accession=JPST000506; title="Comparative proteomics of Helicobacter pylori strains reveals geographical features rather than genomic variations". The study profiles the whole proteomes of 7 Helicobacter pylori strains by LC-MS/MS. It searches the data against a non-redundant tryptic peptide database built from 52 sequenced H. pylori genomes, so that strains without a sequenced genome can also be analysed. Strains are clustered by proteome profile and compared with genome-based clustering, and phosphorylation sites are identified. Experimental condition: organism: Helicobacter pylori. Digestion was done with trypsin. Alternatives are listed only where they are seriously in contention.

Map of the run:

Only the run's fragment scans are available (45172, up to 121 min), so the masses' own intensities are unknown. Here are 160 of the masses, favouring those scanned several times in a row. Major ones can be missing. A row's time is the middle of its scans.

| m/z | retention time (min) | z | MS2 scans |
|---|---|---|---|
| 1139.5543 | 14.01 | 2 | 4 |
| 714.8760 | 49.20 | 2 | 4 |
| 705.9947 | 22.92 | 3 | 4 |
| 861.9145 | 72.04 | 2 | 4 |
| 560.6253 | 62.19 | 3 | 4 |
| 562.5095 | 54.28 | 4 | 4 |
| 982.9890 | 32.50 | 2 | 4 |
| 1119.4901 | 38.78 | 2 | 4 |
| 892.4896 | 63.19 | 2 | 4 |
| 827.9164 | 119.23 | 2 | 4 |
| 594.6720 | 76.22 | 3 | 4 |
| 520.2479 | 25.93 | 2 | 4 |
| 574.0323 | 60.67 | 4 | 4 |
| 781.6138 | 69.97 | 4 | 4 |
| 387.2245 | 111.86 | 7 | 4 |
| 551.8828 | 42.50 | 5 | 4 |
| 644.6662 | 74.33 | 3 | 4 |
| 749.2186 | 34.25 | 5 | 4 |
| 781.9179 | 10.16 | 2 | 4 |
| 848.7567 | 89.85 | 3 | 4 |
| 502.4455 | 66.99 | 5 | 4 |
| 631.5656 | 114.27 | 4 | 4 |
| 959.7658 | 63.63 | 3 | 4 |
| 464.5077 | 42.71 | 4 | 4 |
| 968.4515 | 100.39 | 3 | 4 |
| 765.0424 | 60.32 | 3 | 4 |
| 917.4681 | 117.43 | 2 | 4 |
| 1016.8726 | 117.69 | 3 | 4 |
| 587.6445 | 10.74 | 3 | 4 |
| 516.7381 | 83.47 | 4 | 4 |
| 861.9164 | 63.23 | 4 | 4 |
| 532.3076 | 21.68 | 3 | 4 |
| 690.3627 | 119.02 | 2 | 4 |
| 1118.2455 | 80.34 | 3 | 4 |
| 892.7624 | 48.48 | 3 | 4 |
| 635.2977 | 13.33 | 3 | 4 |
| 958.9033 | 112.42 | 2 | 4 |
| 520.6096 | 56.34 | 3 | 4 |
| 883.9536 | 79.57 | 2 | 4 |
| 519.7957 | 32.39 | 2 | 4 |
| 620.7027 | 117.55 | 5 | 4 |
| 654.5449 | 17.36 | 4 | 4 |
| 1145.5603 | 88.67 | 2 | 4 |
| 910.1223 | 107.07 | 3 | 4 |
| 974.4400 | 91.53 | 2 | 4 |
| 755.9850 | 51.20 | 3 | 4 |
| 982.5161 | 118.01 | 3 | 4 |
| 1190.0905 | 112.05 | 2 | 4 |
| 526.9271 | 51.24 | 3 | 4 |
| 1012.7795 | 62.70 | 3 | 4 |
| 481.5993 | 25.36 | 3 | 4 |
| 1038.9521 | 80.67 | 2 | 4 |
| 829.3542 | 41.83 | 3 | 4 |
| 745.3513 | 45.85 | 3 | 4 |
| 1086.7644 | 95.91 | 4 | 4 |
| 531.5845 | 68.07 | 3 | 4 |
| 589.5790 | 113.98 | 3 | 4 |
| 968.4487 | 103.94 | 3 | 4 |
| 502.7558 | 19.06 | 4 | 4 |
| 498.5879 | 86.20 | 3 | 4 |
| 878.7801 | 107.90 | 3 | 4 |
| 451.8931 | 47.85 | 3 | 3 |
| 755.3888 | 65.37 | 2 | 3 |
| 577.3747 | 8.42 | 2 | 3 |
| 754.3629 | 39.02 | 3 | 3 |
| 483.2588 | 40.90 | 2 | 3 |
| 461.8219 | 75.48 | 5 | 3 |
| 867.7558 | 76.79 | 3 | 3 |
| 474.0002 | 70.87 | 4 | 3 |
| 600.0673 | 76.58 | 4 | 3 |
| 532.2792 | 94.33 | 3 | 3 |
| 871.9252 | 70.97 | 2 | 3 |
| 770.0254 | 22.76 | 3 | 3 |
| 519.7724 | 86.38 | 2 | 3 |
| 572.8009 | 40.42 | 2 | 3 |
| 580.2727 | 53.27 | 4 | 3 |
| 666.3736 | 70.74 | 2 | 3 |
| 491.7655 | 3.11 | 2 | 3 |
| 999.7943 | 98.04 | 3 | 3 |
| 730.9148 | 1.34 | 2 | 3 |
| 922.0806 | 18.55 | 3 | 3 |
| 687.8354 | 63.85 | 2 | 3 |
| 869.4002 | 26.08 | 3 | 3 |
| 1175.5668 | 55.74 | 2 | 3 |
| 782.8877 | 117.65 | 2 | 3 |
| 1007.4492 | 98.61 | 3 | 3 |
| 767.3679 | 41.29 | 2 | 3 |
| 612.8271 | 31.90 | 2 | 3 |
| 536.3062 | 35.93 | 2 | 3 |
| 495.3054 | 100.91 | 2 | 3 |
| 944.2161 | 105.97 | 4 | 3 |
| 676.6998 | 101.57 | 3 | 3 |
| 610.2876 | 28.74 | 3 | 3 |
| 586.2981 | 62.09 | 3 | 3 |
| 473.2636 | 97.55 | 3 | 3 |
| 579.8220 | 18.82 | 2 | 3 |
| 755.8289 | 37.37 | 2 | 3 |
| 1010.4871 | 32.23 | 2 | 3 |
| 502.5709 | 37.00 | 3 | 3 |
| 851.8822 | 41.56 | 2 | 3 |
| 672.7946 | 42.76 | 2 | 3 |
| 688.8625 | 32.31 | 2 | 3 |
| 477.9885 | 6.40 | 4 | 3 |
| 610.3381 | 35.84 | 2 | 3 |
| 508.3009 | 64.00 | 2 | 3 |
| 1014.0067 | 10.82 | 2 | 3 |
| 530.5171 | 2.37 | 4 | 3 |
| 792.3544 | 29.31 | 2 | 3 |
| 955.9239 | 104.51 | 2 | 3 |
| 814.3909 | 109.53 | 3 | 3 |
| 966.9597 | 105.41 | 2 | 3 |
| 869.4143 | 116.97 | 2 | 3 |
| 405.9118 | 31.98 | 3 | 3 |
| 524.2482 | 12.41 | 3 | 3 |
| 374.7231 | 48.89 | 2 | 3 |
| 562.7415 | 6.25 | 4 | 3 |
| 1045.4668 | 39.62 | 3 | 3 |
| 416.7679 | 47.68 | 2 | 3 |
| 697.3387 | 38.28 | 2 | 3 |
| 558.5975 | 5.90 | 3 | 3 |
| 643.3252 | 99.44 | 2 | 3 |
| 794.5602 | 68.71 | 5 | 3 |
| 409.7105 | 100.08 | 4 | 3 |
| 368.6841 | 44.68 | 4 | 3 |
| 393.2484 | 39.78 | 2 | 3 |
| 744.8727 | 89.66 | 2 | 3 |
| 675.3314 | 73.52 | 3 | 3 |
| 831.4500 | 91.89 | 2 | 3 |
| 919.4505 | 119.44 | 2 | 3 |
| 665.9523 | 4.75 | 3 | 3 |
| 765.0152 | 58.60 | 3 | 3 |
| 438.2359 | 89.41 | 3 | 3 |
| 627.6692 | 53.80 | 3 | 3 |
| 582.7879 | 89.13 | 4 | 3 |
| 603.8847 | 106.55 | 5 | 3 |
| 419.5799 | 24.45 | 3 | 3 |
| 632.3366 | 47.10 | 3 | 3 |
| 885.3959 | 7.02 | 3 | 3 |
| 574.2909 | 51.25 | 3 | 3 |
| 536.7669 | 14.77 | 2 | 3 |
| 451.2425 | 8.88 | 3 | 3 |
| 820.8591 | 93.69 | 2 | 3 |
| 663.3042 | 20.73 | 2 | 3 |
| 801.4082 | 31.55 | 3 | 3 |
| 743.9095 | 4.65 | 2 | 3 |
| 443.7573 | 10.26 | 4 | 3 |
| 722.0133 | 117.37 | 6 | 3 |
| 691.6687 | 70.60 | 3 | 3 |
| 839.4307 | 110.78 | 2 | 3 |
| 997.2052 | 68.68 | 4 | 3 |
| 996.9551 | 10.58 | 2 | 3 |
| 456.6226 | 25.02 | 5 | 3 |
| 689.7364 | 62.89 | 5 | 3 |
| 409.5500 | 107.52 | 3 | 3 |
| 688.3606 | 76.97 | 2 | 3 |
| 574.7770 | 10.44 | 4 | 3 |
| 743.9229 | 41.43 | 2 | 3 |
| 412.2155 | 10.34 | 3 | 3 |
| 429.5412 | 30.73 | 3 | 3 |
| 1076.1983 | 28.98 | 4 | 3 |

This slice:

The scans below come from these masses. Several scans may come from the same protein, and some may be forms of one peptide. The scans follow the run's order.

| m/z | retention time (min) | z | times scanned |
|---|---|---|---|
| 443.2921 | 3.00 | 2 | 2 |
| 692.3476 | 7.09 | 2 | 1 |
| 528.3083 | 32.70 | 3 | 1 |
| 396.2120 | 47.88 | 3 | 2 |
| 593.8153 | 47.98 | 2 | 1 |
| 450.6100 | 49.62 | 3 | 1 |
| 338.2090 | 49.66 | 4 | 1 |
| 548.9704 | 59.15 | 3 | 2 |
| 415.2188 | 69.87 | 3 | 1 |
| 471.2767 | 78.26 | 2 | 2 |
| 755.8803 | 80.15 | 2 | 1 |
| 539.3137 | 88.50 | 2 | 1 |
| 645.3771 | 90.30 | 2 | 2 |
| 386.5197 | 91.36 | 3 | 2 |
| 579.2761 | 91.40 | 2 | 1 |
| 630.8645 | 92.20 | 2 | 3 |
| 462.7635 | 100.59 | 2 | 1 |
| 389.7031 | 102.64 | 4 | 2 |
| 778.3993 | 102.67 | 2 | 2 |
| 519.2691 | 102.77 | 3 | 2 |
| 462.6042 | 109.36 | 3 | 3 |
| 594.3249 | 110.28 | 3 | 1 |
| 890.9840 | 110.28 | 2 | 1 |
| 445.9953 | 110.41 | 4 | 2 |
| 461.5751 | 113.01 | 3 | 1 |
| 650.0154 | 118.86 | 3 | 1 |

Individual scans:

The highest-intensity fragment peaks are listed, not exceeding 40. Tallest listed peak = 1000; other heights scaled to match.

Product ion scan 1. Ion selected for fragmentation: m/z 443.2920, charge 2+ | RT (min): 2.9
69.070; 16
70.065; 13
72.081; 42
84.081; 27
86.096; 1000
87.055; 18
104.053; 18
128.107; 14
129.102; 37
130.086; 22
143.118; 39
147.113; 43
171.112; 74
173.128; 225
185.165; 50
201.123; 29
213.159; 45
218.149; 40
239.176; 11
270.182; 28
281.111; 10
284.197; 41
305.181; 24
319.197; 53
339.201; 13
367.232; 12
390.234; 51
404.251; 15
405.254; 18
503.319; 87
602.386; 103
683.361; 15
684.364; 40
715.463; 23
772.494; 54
Peak annotations:
- imm(V), 72.081
- imm(K-NH3), 84.081
- imm(L/I), 86.096
- y1-H2O, 129.102
- y1-NH3, 130.086
- a2, 143.118
- y1, 147.113
- b2, 171.112
- int IV-CO, 185.165
- y2-NH3, 201.123
- int IV, 213.159
- y2, 218.149
- int GIV, 270.182
- b3, 284.197
- y3, 319.197
- y4, 390.234
- y5, 503.319
- y6, 602.386
- y8, 772.494
Rank 1: LGIVLATAK, 0.99

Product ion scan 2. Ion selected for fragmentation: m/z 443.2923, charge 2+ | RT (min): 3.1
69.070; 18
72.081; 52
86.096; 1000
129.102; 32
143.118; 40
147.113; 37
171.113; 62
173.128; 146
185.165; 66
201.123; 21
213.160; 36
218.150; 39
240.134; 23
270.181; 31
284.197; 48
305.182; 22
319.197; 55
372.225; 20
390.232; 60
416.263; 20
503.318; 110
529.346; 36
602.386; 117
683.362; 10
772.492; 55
Same precursor as scan 1 and at about the same time. Shared peaks include that scan's b3, y1, y2, y3, y4, y5, y6 and y8.
Peak annotations:
- imm(V), 72.081
- imm(L/I), 86.096
- y1-H2O, 129.102
- a2, 143.118
- y1, 147.113
- b2, 171.113
- int IV-CO, 185.165
- y2-NH3, 201.123
- int IV, 213.160
- y2, 218.150
- int GIV, 270.181
- b3, 284.197
- y3, 319.197
- y4-H2O, 372.225
- y4, 390.232
- y5, 503.318
- y6, 602.386
- y8, 772.492
Rank 1: LGIVLATAK, 0.99

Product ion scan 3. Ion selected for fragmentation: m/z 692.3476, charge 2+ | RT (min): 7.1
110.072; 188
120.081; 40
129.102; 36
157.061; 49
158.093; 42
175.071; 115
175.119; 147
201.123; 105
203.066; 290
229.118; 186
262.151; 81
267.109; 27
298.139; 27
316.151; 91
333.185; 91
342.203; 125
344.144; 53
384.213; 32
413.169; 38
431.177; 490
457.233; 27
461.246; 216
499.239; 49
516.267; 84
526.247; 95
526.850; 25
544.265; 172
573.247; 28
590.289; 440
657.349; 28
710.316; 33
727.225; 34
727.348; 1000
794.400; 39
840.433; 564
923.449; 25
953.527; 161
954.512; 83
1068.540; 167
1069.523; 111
Peak annotations:
- imm(H), 110.072
- y1-NH3, 158.093
- a2, 175.071
- y1, 175.119
- int DL-CO, 201.123
- b2, 203.066
- int DL, 229.118
- y2, 262.151
- int HE, 267.109
- b3-H2O, 298.139
- b3, 316.151
- y3, 333.185
- int LDL, 342.203
- int DLD, 344.144
- b4-H2O, 413.169
- b4, 431.177
- int DLDL, 457.233
- y4, 461.246
- a5, 516.267
- b5, 544.265
- y5, 590.289
- b6, 657.349
- y6-NH3, 710.316
- y6, 727.348
- b7, 794.400
- y7, 840.433
- b8, 923.449
- y8, 953.527
- y9, 1068.540
Rank 1: SDLDLLHEQASR, 0.99

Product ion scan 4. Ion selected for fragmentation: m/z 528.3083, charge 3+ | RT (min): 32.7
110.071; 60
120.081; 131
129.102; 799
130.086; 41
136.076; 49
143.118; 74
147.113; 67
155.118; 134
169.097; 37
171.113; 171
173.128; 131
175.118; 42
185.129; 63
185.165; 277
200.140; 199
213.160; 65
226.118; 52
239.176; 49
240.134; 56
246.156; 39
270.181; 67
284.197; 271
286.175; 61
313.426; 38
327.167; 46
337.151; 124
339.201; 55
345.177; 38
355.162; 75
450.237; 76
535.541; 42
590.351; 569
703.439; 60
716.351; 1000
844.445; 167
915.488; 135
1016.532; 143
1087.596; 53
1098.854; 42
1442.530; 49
Relative to scan 2, this peptide measures about 697.33 Da heavier. The peaks in common include that scan's b2 and b3. Shifted by that mass: that scan's y1 to 844.445 (y7 here), y2 to 915.488 (y8 here), y3 to 1016.532 (y9 here).
Peak annotations:
- a2, 143.118
- b2, 171.113
- y1, 175.118
- int GIV, 270.181
- b3, 284.197
- int LAT, 286.175
- y6, 716.351
- y7, 844.445
- y8, 915.488
- y9, 1016.532
Rank 1: LGIVLATAKPC[Carbamidomethyl]LNGR, 0.99

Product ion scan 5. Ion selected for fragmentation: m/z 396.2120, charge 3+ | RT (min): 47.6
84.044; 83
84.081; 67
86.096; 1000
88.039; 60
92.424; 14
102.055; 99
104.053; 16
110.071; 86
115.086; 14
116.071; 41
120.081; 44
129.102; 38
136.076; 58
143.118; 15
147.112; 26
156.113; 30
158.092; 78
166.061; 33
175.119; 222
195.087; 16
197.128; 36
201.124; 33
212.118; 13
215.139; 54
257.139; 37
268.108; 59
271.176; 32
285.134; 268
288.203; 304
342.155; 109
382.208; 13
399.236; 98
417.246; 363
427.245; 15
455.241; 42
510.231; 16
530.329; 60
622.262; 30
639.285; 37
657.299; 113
Peak annotations:
- imm(E-H2O), 84.044
- imm(L/I), 86.096
- imm(D), 88.039
- imm(E), 102.055
- imm(H), 110.071
- imm(F), 120.081
- y1-NH3, 158.092
- y1, 175.119
- int HG, 195.087
- int LS, 201.124
- a2, 257.139
- y2-NH3, 271.176
- b2, 285.134
- y2, 288.203
- b3, 342.155
- y3-H2O, 399.236
- y3, 417.246
- a4, 427.245
- b4, 455.241
- y4, 530.329
- b6-H2O, 639.285
- b6, 657.299
Rank 1: FHGLSDIELR, 0.99

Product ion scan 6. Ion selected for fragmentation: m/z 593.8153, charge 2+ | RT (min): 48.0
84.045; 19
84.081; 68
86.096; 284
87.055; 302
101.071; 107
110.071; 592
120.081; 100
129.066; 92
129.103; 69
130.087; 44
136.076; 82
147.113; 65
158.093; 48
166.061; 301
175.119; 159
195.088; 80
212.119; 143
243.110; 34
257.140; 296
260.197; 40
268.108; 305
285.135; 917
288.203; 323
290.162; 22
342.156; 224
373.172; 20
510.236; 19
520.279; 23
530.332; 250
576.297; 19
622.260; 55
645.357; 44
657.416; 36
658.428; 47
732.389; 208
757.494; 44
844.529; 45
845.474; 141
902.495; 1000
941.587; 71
Same neutral mass as scan 5, at another charge and at about the same time. Recurring here: that scan's b2, b3, y1, y2 and y4.
Peak annotations:
- imm(E-H2O), 84.045
- imm(L/I), 86.096
- imm(H), 110.071
- imm(F), 120.081
- y1-NH3, 158.093
- y1, 175.119
- int HG, 195.088
- a2, 257.140
- b2, 285.135
- y2, 288.203
- b3, 342.156
- int GLSD, 373.172
- y9 2+, 520.279
- y4, 530.332
- y5, 645.357
- y6, 732.389
- y7, 845.474
- y8, 902.495
Rank 1: FHGLSDIELR, 0.99

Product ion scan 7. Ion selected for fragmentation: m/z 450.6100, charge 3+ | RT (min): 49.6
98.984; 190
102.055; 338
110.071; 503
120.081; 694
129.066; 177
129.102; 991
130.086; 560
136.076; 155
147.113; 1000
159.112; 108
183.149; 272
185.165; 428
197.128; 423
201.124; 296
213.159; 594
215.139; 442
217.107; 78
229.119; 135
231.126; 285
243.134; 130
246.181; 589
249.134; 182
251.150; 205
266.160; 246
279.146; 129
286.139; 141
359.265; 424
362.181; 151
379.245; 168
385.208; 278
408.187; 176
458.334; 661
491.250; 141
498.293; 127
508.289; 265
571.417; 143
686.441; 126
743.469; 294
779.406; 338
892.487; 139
Peak annotations:
- imm(E), 102.055
- imm(H), 110.071
- y1-H2O, 129.102
- y1-NH3, 130.086
- y1, 147.113
- int IV-CO, 185.165
- int EV-CO, 201.124
- int IV, 213.159
- int LE-CO, 215.139
- int EV, 229.119
- int LE, 243.134
- y2, 246.181
- b2-NH3, 249.134
- int HL, 251.150
- b2, 266.160
- int EVG, 286.139
- y3, 359.265
- b3, 379.245
- int VGDI, 385.208
- y4, 458.334
- b4, 508.289
- y5, 571.417
- y6, 686.441
- y7, 743.469
- b7, 779.406
- b8, 892.487
Rank 1: KHLEVGDIVLVK, 0.99

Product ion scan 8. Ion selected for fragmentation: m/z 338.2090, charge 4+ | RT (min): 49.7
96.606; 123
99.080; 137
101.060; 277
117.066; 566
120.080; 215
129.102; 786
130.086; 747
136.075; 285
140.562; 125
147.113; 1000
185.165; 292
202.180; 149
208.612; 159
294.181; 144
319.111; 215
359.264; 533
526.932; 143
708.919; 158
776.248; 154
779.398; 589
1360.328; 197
Same neutral mass as scan 7, at another charge and at about the same time. Recurring here: that scan's b7, y1 and y3.
Peak annotations:
- y1-H2O, 129.102
- y1-NH3, 130.086
- y1, 147.113
- y3, 359.264
- b7, 779.398
Rank 1: KHLEVGDIVLVK, 0.90

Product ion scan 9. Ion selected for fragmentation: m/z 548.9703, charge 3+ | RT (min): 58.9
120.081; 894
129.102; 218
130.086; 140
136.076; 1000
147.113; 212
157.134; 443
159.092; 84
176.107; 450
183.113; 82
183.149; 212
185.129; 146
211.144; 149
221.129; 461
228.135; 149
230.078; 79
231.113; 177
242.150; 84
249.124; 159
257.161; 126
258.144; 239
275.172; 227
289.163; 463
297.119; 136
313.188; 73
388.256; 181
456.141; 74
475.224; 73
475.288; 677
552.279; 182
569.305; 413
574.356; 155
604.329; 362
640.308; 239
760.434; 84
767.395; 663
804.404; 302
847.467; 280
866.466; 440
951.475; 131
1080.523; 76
Peak annotations:
- y1-H2O, 129.102
- y1-NH3, 130.086
- imm(Y), 136.076
- y1, 147.113
- a2, 157.134
- int PI-CO, 183.149
- b2, 185.129
- int PI, 211.144
- int LQ, 242.150
- y2-H2O, 257.161
- y2-NH3, 258.144
- y2, 275.172
- b3, 313.188
- y3, 388.256
- y4, 475.288
- b6-NH3, 552.279
- b6, 569.305
- y5, 604.329
- y6, 767.395
- y7, 866.466
Rank 1: ALQANAPIVYESLQK, 0.99

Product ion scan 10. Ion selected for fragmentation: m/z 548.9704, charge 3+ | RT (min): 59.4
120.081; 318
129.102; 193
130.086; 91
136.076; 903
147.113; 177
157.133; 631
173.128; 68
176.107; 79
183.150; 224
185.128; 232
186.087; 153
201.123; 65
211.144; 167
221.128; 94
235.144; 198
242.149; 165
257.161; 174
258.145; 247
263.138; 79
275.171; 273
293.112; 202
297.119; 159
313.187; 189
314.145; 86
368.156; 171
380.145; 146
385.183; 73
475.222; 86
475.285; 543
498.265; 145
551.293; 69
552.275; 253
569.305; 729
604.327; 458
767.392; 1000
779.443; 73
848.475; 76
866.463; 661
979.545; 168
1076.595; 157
Same precursor as scan 9. Recurring here: scan 9's b3, b6, y1, y2, y4, y5, y6 and y7.
Peak annotations:
- y1-H2O, 129.102
- y1-NH3, 130.086
- imm(Y), 136.076
- y1, 147.113
- a2, 157.133
- int SL-CO, 173.128
- int PI-CO, 183.150
- b2, 185.128
- int AN, 186.087
- int SL, 201.123
- int PI, 211.144
- int VY-CO, 235.144
- int LQ, 242.149
- y2-H2O, 257.161
- y2-NH3, 258.145
- int VY, 263.138
- y2, 275.171
- int YE, 293.112
- b3, 313.187
- int QAN, 314.145
- int YES, 380.145
- int QANA, 385.183
- y4, 475.285
- b5, 498.265
- b6-H2O, 551.293
- b6-NH3, 552.275
- b6, 569.305
- y5, 604.327
- y6, 767.392
- b8, 779.443
- y7, 866.463
- y8, 979.545
- y9, 1076.595
Rank 1: ALQANAPIVYESLQK, 0.99

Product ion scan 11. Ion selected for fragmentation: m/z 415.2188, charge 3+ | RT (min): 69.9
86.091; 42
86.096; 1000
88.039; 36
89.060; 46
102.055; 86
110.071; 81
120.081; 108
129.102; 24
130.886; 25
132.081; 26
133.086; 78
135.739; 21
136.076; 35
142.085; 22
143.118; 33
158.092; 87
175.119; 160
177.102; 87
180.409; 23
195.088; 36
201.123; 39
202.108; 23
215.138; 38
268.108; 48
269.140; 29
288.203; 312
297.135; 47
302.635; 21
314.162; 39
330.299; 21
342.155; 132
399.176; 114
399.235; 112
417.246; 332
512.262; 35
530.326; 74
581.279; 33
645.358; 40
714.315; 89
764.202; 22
Against scan 6, this peptide measures about 57.02 Da heavier. Recurring here: scan 6's y1, y2, y4 and y5. Shifted by that mass: that scan's b2 to 342.155, b3 to 399.176.
Peak annotations:
- imm(L/I), 86.096
- imm(D), 88.039
- imm(E), 102.055
- imm(H), 110.071
- imm(F), 120.081
- y1-NH3, 158.092
- y1, 175.119
- a1, 177.102
- int HG, 195.088
- int LS, 201.123
- y2, 288.203
- a2, 314.162
- b2, 342.155
- b3, 399.176
- y3-H2O, 399.235
- y3, 417.246
- b4, 512.262
- y4, 530.326
- b5-H2O, 581.279
- y5, 645.358
- b6, 714.315
Rank 1: [Carbamidomethyl]-FHGLSDIELR, 0.55; alternatively FH[Carbamidomethyl]GLSDIELR, 0.20
These differ only in where the modification sits.

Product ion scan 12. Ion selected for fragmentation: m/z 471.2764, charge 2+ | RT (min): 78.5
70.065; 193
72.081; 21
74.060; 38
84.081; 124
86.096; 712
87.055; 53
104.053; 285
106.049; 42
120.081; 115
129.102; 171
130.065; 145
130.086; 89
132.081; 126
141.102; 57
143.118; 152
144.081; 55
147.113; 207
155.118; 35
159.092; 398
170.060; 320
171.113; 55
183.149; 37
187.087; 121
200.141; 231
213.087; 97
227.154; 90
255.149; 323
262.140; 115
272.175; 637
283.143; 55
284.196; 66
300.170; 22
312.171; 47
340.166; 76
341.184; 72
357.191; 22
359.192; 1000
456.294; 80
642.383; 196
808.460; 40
Peak annotations:
- imm(P), 70.065
- imm(K-NH3), 84.081
- imm(L/I), 86.096
- y1-H2O, 129.102
- y1-NH3, 130.086
- int IG-CO, 143.118
- y1, 147.113
- imm(W), 159.092
- int IG, 171.113
- int PD, 213.087
- y2, 262.140
- a2, 272.175
- int IGI, 284.196
- b2, 300.170
- y3-H2O, 341.184
- b3, 357.191
- y3, 359.192
- y6, 642.383
Rank 1: WIGIIPDK, 0.99

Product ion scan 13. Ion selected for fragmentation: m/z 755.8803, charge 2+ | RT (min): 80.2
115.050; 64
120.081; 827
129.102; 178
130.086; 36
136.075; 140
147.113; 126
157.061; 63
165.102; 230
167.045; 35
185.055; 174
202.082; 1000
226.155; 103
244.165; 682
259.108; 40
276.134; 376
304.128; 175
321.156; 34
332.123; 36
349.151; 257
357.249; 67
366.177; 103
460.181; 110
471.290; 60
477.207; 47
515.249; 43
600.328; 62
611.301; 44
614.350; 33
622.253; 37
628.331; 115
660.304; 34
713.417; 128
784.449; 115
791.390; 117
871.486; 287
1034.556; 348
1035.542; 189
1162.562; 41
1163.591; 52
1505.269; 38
Peak annotations:
- imm(F), 120.081
- y1-H2O, 129.102
- y1-NH3, 130.086
- imm(Y), 136.075
- y1, 147.113
- b2-NH3, 185.055
- b2, 202.082
- y2-H2O, 226.155
- y2, 244.165
- int FQ, 276.134
- a3, 321.156
- b3-NH3, 332.123
- b3, 349.151
- y3, 357.249
- b4-NH3, 460.181
- y4, 471.290
- b4, 477.207
- y5, 600.328
- b5-H2O, 622.253
- y6, 713.417
- y7, 784.449
- y8, 871.486
- y9, 1034.556
Rank 1: SNFQYSALENIPK, 0.99

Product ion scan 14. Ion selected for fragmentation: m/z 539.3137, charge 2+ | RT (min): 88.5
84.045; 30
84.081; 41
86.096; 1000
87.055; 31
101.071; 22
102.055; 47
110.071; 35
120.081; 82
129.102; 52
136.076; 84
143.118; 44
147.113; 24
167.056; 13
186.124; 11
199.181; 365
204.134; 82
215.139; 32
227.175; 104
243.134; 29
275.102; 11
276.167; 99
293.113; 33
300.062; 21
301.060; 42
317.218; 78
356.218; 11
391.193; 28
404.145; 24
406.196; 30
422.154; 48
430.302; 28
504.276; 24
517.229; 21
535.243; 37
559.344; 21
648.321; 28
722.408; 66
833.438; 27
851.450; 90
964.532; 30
Peak annotations:
- imm(E-H2O), 84.045
- imm(K-NH3), 84.081
- imm(L/I), 86.096
- imm(E), 102.055
- y1-H2O, 129.102
- imm(Y), 136.076
- y1, 147.113
- y2-H2O, 186.124
- a2, 199.181
- y2, 204.134
- int LE-CO, 215.139
- b2, 227.175
- int LE, 243.134
- int EY-H2O, 275.102
- int EY, 293.113
- y3, 317.218
- b3, 356.218
- int EYE-H2O, 404.145
- int LEY, 406.196
- int EYE, 422.154
- y4, 430.302
- int LEYE, 535.243
- y5, 559.344
- b5, 648.321
- y6, 722.408
- y7-H2O, 833.438
- y7, 851.450
- y8, 964.532
Rank 1: LLEYELLGK, 0.99

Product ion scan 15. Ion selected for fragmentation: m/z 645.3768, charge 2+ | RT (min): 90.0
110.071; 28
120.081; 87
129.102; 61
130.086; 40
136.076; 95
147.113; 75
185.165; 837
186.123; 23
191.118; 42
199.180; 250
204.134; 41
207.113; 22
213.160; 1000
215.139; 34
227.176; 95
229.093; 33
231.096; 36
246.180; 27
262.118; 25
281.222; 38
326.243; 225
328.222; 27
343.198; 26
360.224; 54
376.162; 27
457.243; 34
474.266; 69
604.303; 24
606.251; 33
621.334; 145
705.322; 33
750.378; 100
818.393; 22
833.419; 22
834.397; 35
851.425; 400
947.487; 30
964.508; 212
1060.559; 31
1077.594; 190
Peak annotations:
- imm(F), 120.081
- y1-H2O, 129.102
- y1-NH3, 130.086
- y1, 147.113
- a2, 185.165
- int II-CO, 199.180
- b2, 213.160
- int IT, 215.139
- int II, 227.176
- int NN, 229.093
- int TE, 231.096
- y2, 246.180
- int FN, 262.118
- b3, 326.243
- int IIT, 328.222
- y3-NH3, 343.198
- y3, 360.224
- int FNN, 376.162
- y4-NH3, 457.243
- y4, 474.266
- y5-NH3, 604.303
- y5, 621.334
- y6, 750.378
- y7-H2O, 833.419
- y7-NH3, 834.397
- y7, 851.425
- y8-NH3, 947.487
- y8, 964.508
- y9-NH3, 1060.559
- y9, 1077.594
Rank 1: IVIITEFNNVK, 0.99

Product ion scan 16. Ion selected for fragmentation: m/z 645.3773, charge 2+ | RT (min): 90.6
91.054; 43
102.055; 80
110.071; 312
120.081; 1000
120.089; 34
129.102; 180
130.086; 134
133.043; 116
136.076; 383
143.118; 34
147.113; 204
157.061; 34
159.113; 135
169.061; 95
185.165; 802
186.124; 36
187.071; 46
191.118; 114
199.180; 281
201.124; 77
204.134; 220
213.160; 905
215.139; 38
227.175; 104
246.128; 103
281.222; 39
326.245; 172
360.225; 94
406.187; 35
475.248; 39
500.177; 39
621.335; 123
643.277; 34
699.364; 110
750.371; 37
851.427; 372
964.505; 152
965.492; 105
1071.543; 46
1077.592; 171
The same precursor as scan 15. Shared peaks include that scan's b3, y1, y3, y5, y6, y7, y8 and y9.
Peak annotations:
- imm(E), 102.055
- imm(F), 120.081
- y1-H2O, 129.102
- y1-NH3, 130.086
- y1, 147.113
- a2, 185.165
- int II-CO, 199.180
- b2, 213.160
- int IT, 215.139
- int II, 227.175
- b3, 326.245
- y3, 360.225
- y5, 621.335
- y6, 750.371
- y7, 851.427
- y8, 964.505
- y9, 1077.592
Rank 1: IVIITEFNNVK, 0.99

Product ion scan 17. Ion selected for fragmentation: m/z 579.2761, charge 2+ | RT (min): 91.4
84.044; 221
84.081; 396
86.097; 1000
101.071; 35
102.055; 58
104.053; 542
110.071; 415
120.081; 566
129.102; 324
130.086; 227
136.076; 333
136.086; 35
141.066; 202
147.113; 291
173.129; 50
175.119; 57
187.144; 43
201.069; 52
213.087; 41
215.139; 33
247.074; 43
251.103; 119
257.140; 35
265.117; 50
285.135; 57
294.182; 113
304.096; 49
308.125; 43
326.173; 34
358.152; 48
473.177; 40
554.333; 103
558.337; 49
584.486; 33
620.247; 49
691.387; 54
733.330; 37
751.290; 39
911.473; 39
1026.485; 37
Peak annotations:
- imm(K-NH3), 84.081
- imm(L/I), 86.097
- imm(M), 104.053
- imm(H), 110.071
- imm(F), 120.081
- y1-H2O, 129.102
- y1-NH3, 130.086
- imm(Y), 136.076
- y1, 147.113
- b2, 247.074
- int HF-CO, 257.140
- int HF, 285.135
- y2, 294.182
- b3, 304.096
- int GYH, 358.152
- int DGYH, 473.177
- y4, 554.333
- y5, 691.387
- b6, 751.290
- y7, 911.473
- y8, 1026.485
Rank 1: MDGYHFLFK, 0.99

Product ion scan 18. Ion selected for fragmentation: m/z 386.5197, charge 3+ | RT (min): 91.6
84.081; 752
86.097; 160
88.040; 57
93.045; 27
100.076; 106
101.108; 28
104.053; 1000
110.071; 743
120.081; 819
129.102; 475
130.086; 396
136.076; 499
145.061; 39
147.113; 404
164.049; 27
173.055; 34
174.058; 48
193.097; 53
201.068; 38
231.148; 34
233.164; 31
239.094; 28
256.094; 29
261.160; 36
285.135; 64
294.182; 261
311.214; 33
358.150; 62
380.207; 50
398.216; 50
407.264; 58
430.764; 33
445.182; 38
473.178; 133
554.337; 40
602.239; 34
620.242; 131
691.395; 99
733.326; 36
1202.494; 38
The same neutral mass as scan 17, at another charge and at about the same time. The peaks in common include that scan's y1, y2, y4 and y5.
Peak annotations:
- imm(K-NH3), 84.081
- imm(L/I), 86.097
- imm(D), 88.040
- imm(K), 101.108
- imm(M), 104.053
- imm(H), 110.071
- imm(F), 120.081
- y1-H2O, 129.102
- y1-NH3, 130.086
- imm(Y), 136.076
- int DG-CO, 145.061
- y1, 147.113
- int DG, 173.055
- int FL-CO, 233.164
- int FL, 261.160
- int HF, 285.135
- y2, 294.182
- int GYH, 358.150
- int HFL, 398.216
- y3, 407.264
- int DGYH, 473.178
- y4, 554.337
- y5, 691.395
Rank 1: MDGYHFLFK, 0.99

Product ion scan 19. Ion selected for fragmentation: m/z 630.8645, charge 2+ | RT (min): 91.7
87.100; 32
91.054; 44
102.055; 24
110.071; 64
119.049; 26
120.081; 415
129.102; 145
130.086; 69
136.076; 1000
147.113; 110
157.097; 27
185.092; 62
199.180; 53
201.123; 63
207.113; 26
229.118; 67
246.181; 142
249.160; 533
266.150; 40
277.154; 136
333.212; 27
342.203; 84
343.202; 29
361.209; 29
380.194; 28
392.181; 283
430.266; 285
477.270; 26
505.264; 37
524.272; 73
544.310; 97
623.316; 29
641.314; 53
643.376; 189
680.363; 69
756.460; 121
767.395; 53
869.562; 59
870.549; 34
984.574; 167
Peak annotations:
- y1-H2O, 129.102
- y1-NH3, 130.086
- imm(Y), 136.076
- y1, 147.113
- int PS-CO, 157.097
- int PS, 185.092
- int LD-CO, 201.123
- int LD, 229.118
- y2, 246.181
- a2, 249.160
- b2, 277.154
- y3, 333.212
- int LDL, 342.203
- b3, 392.181
- y4, 430.266
- a4, 477.270
- b4, 505.264
- y5, 544.310
- y6, 643.376
- y7, 756.460
- y9, 984.574
Rank 1: YLDLIVNPSVK, 0.99

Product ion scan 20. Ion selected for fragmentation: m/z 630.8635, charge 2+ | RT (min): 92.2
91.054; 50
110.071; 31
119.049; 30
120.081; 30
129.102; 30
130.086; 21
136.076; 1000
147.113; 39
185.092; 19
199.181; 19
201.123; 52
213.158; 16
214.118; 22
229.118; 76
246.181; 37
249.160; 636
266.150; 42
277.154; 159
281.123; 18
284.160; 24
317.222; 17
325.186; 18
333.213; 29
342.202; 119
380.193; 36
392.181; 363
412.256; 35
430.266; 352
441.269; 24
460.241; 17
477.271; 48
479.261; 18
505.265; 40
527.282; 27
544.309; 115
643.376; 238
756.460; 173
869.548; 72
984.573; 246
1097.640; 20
The same precursor as scan 19. Recurring here: scan 19's y1, y2, y3, y4, y5, y6, y7 and y9.
Peak annotations:
- y1-H2O, 129.102
- y1-NH3, 130.086
- imm(Y), 136.076
- y1, 147.113
- int PS, 185.092
- int LD-CO, 201.123
- int IV, 213.158
- int VN, 214.118
- int LD, 229.118
- y2, 246.181
- a2, 249.160
- int PSV-H2O, 266.150
- b2, 277.154
- int PSV, 284.160
- y3, 333.213
- int LDL, 342.202
- b3, 392.181
- y4-H2O, 412.256
- y4, 430.266
- int DLIV, 441.269
- a4, 477.271
- b4, 505.265
- y5-NH3, 527.282
- y5, 544.309
- y6, 643.376
- y7, 756.460
- y8, 869.548
- y9, 984.573
Rank 1: YLDLIVNPSVK, 0.99

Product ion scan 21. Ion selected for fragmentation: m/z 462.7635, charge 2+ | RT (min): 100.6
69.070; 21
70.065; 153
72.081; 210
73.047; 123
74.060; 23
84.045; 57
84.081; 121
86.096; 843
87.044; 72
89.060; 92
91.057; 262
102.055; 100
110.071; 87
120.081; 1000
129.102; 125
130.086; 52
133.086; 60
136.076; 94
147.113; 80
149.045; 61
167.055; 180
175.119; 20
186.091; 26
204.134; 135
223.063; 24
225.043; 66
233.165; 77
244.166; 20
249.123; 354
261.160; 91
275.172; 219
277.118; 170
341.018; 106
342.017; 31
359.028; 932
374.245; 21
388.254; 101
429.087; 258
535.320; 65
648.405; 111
Peak annotations:
- imm(E-H2O), 84.045
- imm(K-NH3), 84.081
- imm(L/I), 86.096
- imm(E), 102.055
- imm(F), 120.081
- y1-H2O, 129.102
- y1-NH3, 130.086
- y1, 147.113
- y2, 204.134
- int LF-CO, 233.165
- a2, 249.123
- int LF, 261.160
- y3, 275.172
- b2, 277.118
- int LFI, 374.245
- y4, 388.254
- y5, 535.320
- y6, 648.405
Rank 1: FELFIAGK, 0.99

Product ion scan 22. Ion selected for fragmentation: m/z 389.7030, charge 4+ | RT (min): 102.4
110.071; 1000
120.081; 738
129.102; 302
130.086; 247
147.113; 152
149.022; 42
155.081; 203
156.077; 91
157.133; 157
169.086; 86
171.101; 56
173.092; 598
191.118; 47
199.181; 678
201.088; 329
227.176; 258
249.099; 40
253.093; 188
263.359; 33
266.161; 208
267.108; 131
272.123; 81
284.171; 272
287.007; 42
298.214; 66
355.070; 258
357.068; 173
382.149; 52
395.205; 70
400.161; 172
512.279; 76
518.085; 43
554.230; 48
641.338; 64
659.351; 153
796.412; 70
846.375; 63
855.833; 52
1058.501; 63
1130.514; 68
Peak annotations:
- imm(H), 110.071
- imm(F), 120.081
- y1-H2O, 129.102
- y1-NH3, 130.086
- y1, 147.113
- int AE-CO, 173.092
- a2, 199.181
- int AE, 201.088
- b2, 227.176
- int EH-H2O, 249.099
- int DH, 253.093
- y2-H2O, 266.161
- int EH, 267.108
- int AEA, 272.123
- y2, 284.171
- b3, 298.214
- y3-H2O, 395.205
- int FDH, 400.161
- y4, 512.279
- y5-H2O, 641.338
- y5, 659.351
- y6, 796.412
- y8, 1058.501
Rank 1: LLAEAFDHFVEHK, 0.99

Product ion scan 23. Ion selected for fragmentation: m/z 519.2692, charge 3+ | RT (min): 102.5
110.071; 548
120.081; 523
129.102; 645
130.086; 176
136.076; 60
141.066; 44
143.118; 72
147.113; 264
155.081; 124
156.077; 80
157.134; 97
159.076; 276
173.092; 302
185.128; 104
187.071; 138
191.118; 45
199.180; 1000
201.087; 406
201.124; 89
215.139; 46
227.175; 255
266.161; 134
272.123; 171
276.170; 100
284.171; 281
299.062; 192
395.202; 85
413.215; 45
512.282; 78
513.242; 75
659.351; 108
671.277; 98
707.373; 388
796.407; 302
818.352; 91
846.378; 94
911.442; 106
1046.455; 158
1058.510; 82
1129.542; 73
Same neutral mass as scan 22, at another charge and at about the same time. Recurring here: scan 22's b2, y1, y2, y4, y5, y6 and y8.
Peak annotations:
- imm(H), 110.071
- imm(F), 120.081
- y1-H2O, 129.102
- y1-NH3, 130.086
- y1, 147.113
- int LA-CO, 157.134
- int AE-CO, 173.092
- int LA, 185.128
- a2, 199.180
- int AE, 201.087
- b2, 227.175
- y2-H2O, 266.161
- int AEA, 272.123
- y2, 284.171
- y3-H2O, 395.202
- y3, 413.215
- y4, 512.282
- int HFVE, 513.242
- y5, 659.351
- y6, 796.407
- y7, 911.442
- y8, 1058.510
- y9, 1129.542
Rank 1: LLAEAFDHFVEHK, 0.99

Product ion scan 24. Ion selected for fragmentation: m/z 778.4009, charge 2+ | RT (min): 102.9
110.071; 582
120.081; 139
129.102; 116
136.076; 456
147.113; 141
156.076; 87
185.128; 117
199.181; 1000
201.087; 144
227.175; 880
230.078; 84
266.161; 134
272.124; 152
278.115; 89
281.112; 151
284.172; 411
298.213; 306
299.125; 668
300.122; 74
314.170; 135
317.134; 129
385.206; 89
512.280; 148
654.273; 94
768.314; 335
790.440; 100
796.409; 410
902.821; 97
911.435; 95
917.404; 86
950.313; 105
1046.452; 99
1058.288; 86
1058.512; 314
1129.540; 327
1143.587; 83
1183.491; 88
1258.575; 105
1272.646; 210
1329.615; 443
Same neutral mass as scan 23, in a different charge state and at about the same time. Recurring here: scan 23's b2, y1, y2, y4, y6, y7, y8 and y9.
Peak annotations:
- imm(H), 110.071
- imm(F), 120.081
- y1-H2O, 129.102
- y1, 147.113
- int LA, 185.128
- a2, 199.181
- int AE, 201.087
- b2, 227.175
- y2-H2O, 266.161
- int AEA, 272.124
- y2, 284.172
- b3, 298.213
- int LAE, 314.170
- int LAEA, 385.206
- y4, 512.280
- y6, 796.409
- y7, 911.435
- y8, 1058.512
- y9, 1129.540
- b10, 1143.587
- y10, 1258.575
- y11, 1329.615
Rank 1: LLAEAFDHFVEHK, 0.99

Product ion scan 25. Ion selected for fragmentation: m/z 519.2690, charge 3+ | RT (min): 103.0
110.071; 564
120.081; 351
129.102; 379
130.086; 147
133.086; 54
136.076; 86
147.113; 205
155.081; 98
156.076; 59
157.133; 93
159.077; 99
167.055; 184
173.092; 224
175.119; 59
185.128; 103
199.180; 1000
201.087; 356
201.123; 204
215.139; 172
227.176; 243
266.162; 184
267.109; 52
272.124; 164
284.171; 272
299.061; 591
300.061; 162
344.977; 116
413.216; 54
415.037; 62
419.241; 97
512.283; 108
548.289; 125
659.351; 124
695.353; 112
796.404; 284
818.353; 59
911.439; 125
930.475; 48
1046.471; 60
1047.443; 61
Same precursor as scan 23. The peaks in common include scan 23's b2, y1, y2, y3, y4, y5, y6 and y7.
Peak annotations:
- imm(H), 110.071
- imm(F), 120.081
- y1-H2O, 129.102
- y1-NH3, 130.086
- y1, 147.113
- int LA-CO, 157.133
- int AE-CO, 173.092
- int LA, 185.128
- a2, 199.180
- int AE, 201.087
- b2, 227.176
- y2-H2O, 266.162
- int EH, 267.109
- int AEA, 272.124
- y2, 284.171
- y3, 413.216
- y4, 512.283
- y5, 659.351
- y6, 796.404
- y7, 911.439
Rank 1: LLAEAFDHFVEHK, 0.99

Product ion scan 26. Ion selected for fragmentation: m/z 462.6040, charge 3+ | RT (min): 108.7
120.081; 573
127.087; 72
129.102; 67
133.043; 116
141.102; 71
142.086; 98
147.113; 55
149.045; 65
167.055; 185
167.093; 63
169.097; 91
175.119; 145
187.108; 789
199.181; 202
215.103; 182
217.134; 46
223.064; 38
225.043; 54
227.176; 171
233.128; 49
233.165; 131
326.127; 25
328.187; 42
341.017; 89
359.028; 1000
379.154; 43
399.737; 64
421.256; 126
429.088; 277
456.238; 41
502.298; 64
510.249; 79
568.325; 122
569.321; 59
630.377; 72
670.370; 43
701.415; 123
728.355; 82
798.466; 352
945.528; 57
Peak annotations:
- imm(F), 120.081
- y1-H2O, 129.102
- y1, 147.113
- a2, 187.108
- b2, 215.103
- b3, 328.187
- y7 2+, 399.737
- int PAMR, 456.238
- y5, 630.377
- y6, 701.415
- y7, 798.466
- y8, 945.528
Rank 1: DVILFPAMRPVK, 0.99

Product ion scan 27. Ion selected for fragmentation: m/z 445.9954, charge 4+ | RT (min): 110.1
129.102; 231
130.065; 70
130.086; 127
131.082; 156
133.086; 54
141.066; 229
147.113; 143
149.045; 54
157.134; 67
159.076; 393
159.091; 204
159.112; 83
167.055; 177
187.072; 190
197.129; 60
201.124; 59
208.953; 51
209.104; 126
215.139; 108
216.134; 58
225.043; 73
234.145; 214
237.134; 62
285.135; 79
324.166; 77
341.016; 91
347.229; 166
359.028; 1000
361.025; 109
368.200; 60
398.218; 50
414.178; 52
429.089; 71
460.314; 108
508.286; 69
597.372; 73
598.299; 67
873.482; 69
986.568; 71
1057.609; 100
Peak annotations:
- y1-H2O, 129.102
- y1-NH3, 130.086
- a2, 131.082
- b2-H2O, 141.066
- y1, 147.113
- b2, 159.076
- y2-H2O, 216.134
- y2, 234.145
- int SVH, 324.166
- y3, 347.229
- int FHI, 398.218
- int EFH, 414.178
- y4, 460.314
- y5, 597.372
- y7, 873.482
- y8, 986.568
- y9, 1057.609
Rank 1: TGELSVHALEFHILSK, 0.99

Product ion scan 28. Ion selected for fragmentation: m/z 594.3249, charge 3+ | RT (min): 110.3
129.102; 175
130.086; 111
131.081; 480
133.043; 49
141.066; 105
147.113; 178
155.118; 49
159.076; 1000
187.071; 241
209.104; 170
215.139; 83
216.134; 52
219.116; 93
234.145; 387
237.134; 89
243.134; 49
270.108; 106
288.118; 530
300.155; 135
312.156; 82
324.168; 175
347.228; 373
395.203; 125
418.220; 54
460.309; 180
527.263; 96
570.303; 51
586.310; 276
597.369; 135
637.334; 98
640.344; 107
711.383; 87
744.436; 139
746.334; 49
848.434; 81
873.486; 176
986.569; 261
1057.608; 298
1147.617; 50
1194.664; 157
Same neutral mass as scan 27, in a different charge state and at about the same time. Recurring here: scan 27's y1, y2, y3, y4, y5, y7, y8 and y9.
Peak annotations:
- y1-H2O, 129.102
- y1-NH3, 130.086
- a2, 131.081
- b2-H2O, 141.066
- y1, 147.113
- b2, 159.076
- int GE, 187.071
- int HA, 209.104
- int EL-CO, 215.139
- y2-H2O, 216.134
- y2, 234.145
- int VH, 237.134
- int EL, 243.134
- b3-H2O, 270.108
- b3, 288.118
- int GEL, 300.155
- int SVH, 324.168
- y3, 347.228
- int SVHA, 395.203
- y4, 460.309
- int LEFH, 527.263
- y5, 597.369
- y6, 744.436
- y7, 873.486
- y8, 986.569
- y9, 1057.608
- y10, 1194.664
Rank 1: TGELSVHALEFHILSK, 0.99

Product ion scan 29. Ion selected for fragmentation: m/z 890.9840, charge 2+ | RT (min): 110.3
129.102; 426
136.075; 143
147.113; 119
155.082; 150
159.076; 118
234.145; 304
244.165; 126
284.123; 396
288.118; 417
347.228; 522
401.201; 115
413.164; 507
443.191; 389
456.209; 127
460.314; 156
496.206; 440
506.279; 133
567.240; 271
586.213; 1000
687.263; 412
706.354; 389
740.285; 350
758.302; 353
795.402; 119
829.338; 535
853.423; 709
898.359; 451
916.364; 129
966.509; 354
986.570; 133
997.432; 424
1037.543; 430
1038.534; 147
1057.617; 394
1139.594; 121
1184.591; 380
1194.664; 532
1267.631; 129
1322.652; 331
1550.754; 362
The same neutral mass as scan 28, in a different charge state and at about the same time. The peaks in common include scan 28's b3, y1, y2, y3, y4, y8, y9 and y10.
Peak annotations:
- y1-H2O, 129.102
- y1, 147.113
- b2, 159.076
- y2, 234.145
- b3, 288.118
- y3, 347.228
- b4, 401.201
- y4, 460.314
- b7-H2O, 706.354
- b8, 795.402
- y8, 986.570
- b10, 1037.543
- y9, 1057.617
- b11, 1184.591
- y10, 1194.664
Rank 1: TGELSVHALEFHILSK, 0.99

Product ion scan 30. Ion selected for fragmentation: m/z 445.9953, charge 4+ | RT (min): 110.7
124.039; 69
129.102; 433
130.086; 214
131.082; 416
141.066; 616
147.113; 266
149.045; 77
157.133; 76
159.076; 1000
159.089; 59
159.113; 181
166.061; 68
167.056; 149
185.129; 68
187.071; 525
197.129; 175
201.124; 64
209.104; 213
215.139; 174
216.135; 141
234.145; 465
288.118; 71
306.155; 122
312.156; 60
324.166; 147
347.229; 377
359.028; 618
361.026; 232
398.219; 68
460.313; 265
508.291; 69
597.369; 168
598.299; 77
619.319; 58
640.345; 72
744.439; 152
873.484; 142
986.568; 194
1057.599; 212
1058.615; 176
Same precursor as scan 27. The peaks in common include that scan's y1, y2, y3, y4, y5, y7, y8 and y9.
Peak annotations:
- y1-H2O, 129.102
- y1-NH3, 130.086
- a2, 131.082
- b2-H2O, 141.066
- y1, 147.113
- int AL-CO, 157.133
- b2, 159.076
- int AL, 185.129
- int GE, 187.071
- int LS, 201.124
- int HA, 209.104
- y2-H2O, 216.135
- y2, 234.145
- b3, 288.118
- int SVH-H2O, 306.155
- int SVH, 324.166
- y3, 347.229
- int FHI, 398.219
- y4, 460.313
- y5, 597.369
- y6, 744.439
- y7, 873.484
- y8, 986.568
- y9, 1057.599
Rank 1: TGELSVHALEFHILSK, 0.99

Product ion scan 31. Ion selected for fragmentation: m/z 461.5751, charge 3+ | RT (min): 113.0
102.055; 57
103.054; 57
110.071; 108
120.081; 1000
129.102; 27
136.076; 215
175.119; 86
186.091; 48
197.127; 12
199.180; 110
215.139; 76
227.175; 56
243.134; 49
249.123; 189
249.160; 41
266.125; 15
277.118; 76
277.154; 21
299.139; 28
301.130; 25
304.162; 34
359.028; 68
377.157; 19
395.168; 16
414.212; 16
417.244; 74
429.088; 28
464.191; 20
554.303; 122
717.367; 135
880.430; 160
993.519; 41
Peak annotations:
- imm(E), 102.055
- imm(H), 110.071
- imm(F), 120.081
- imm(Y), 136.076
- y1, 175.119
- int LL-CO, 199.180
- int EL-CO, 215.139
- int LL, 227.175
- int EL, 243.134
- a2, 249.123
- int LY-CO, 249.160
- b2, 277.118
- int LY, 277.154
- int YH, 301.130
- y2, 304.162
- int YHL, 414.212
- y3, 417.244
- int YYH, 464.191
- y4, 554.303
- y5, 717.367
- y6, 880.430
- y7, 993.519
Rank 1: FELLYYHLER, 0.99

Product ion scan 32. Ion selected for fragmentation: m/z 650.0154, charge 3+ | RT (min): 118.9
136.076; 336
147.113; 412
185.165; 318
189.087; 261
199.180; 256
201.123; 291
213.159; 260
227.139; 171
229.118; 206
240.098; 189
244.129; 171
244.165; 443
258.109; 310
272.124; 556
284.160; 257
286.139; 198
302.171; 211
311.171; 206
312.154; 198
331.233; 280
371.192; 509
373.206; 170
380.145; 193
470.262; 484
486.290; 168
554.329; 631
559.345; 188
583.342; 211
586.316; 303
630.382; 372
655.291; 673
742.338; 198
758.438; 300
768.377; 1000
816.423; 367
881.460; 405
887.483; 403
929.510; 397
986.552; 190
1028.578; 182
Peak annotations:
- imm(Y), 136.076
- y1, 147.113
- a2, 185.165
- b2, 213.159
- int N[Deamidated]GL, 286.139
- int IQE, 371.192
- int SEY, 380.145
- b4, 470.262
- b5, 583.342
- y5, 655.291
- y6, 768.377
- y7, 881.460
Rank 1: VIQEIAQN[Deamidated]GLILSEYEK, 0.80

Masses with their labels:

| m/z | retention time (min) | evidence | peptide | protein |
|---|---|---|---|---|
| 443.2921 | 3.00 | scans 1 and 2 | LGIVLATAK | L-glutamate gamma-semialdehyde dehydrogenase (A0A6F8ESG6) |
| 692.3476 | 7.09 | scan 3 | SDLDLLHEQASR | L-glutamate gamma-semialdehyde dehydrogenase (A0A6F8ESG6) |
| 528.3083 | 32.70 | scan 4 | LGIVLATAKPC[Carbamidomethyl]LNGR | L-glutamate gamma-semialdehyde dehydrogenase (A0A6F8ESG6) |
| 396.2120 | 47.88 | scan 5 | FHGLSDIELR | lysS |
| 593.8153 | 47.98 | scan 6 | FHGLSDIELR | lysS |
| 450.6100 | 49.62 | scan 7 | KHLEVGDIVLVK | lysS |
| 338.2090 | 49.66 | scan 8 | KHLEVGDIVLVK | lysS |
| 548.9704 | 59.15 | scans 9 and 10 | ALQANAPIVYESLQK | L-glutamate gamma-semialdehyde dehydrogenase (A0A6F8ESG6) |
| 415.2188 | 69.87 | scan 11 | [Carbamidomethyl]-FHGLSDIELR (uncertain) | lysS, if the peptide is right |
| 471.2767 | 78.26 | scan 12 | WIGIIPDK | cheV3 |
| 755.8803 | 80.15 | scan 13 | SNFQYSALENIPK | DNA processing protein DprA (A0A1A9H7C1) |
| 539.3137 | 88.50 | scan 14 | LLEYELLGK | DNA processing protein DprA (A0A1A9H7C1) |
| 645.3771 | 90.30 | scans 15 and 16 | IVIITEFNNVK | cheV3 |
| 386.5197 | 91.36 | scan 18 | MDGYHFLFK | cheV3 |
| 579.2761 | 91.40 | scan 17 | MDGYHFLFK | cheV3 |
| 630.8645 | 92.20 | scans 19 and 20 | YLDLIVNPSVK | lysS |
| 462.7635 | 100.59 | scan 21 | FELFIAGK | lysS |
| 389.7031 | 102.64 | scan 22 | LLAEAFDHFVEHK | a variant or close relative of lysS |
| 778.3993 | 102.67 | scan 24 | LLAEAFDHFVEHK | a variant or close relative of lysS |
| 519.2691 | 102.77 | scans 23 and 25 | LLAEAFDHFVEHK | a variant or close relative of lysS |
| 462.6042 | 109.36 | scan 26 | DVILFPAMRPVK | lysS |
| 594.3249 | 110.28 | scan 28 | TGELSVHALEFHILSK | a variant or close relative of lysS |
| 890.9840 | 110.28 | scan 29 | TGELSVHALEFHILSK | a variant or close relative of lysS |
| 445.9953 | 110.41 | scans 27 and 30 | TGELSVHALEFHILSK | a variant or close relative of lysS |
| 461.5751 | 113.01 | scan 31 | FELLYYHLER | L-glutamate gamma-semialdehyde dehydrogenase (A0A6F8ESG6) |
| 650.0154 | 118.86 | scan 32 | VIQEIAQN[Deamidated]GLILSEYEK (uncertain) | DNA processing protein DprA (A0A1A9H7C1), if the peptide is right |

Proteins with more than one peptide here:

- Scans 1, 2, 3, 4, 9, 10 and 31: 5 peptides of L-glutamate gamma-semialdehyde dehydrogenase (A0A6F8ESG6). These scans cover residues 1089-1103 and 1119-1155 of its 1185 residues.
- Scans 5, 6, 7, 8, 19, 20, 21, 22, 23, 24, 25, 26, 27, 28, 29 and 30: 7 peptides of Lysine--tRNA ligase (lysS, P56126) or of its close relatives. Scan 11 may belong here too.
- Scans 12, 15, 16, 17 and 18: 3 peptides of Chemotaxis protein CheV3 (cheV3, O25154). These scans cover residues 79-86, 93-103 and 247-255 of its 311 residues.
- Scans 13 and 14: 2 peptides of DNA processing protein DprA (AA973_01635, A0A1A9H7C1). These scans cover residues 3-15 and 247-255 of its 266 residues. Scan 32 may belong here too.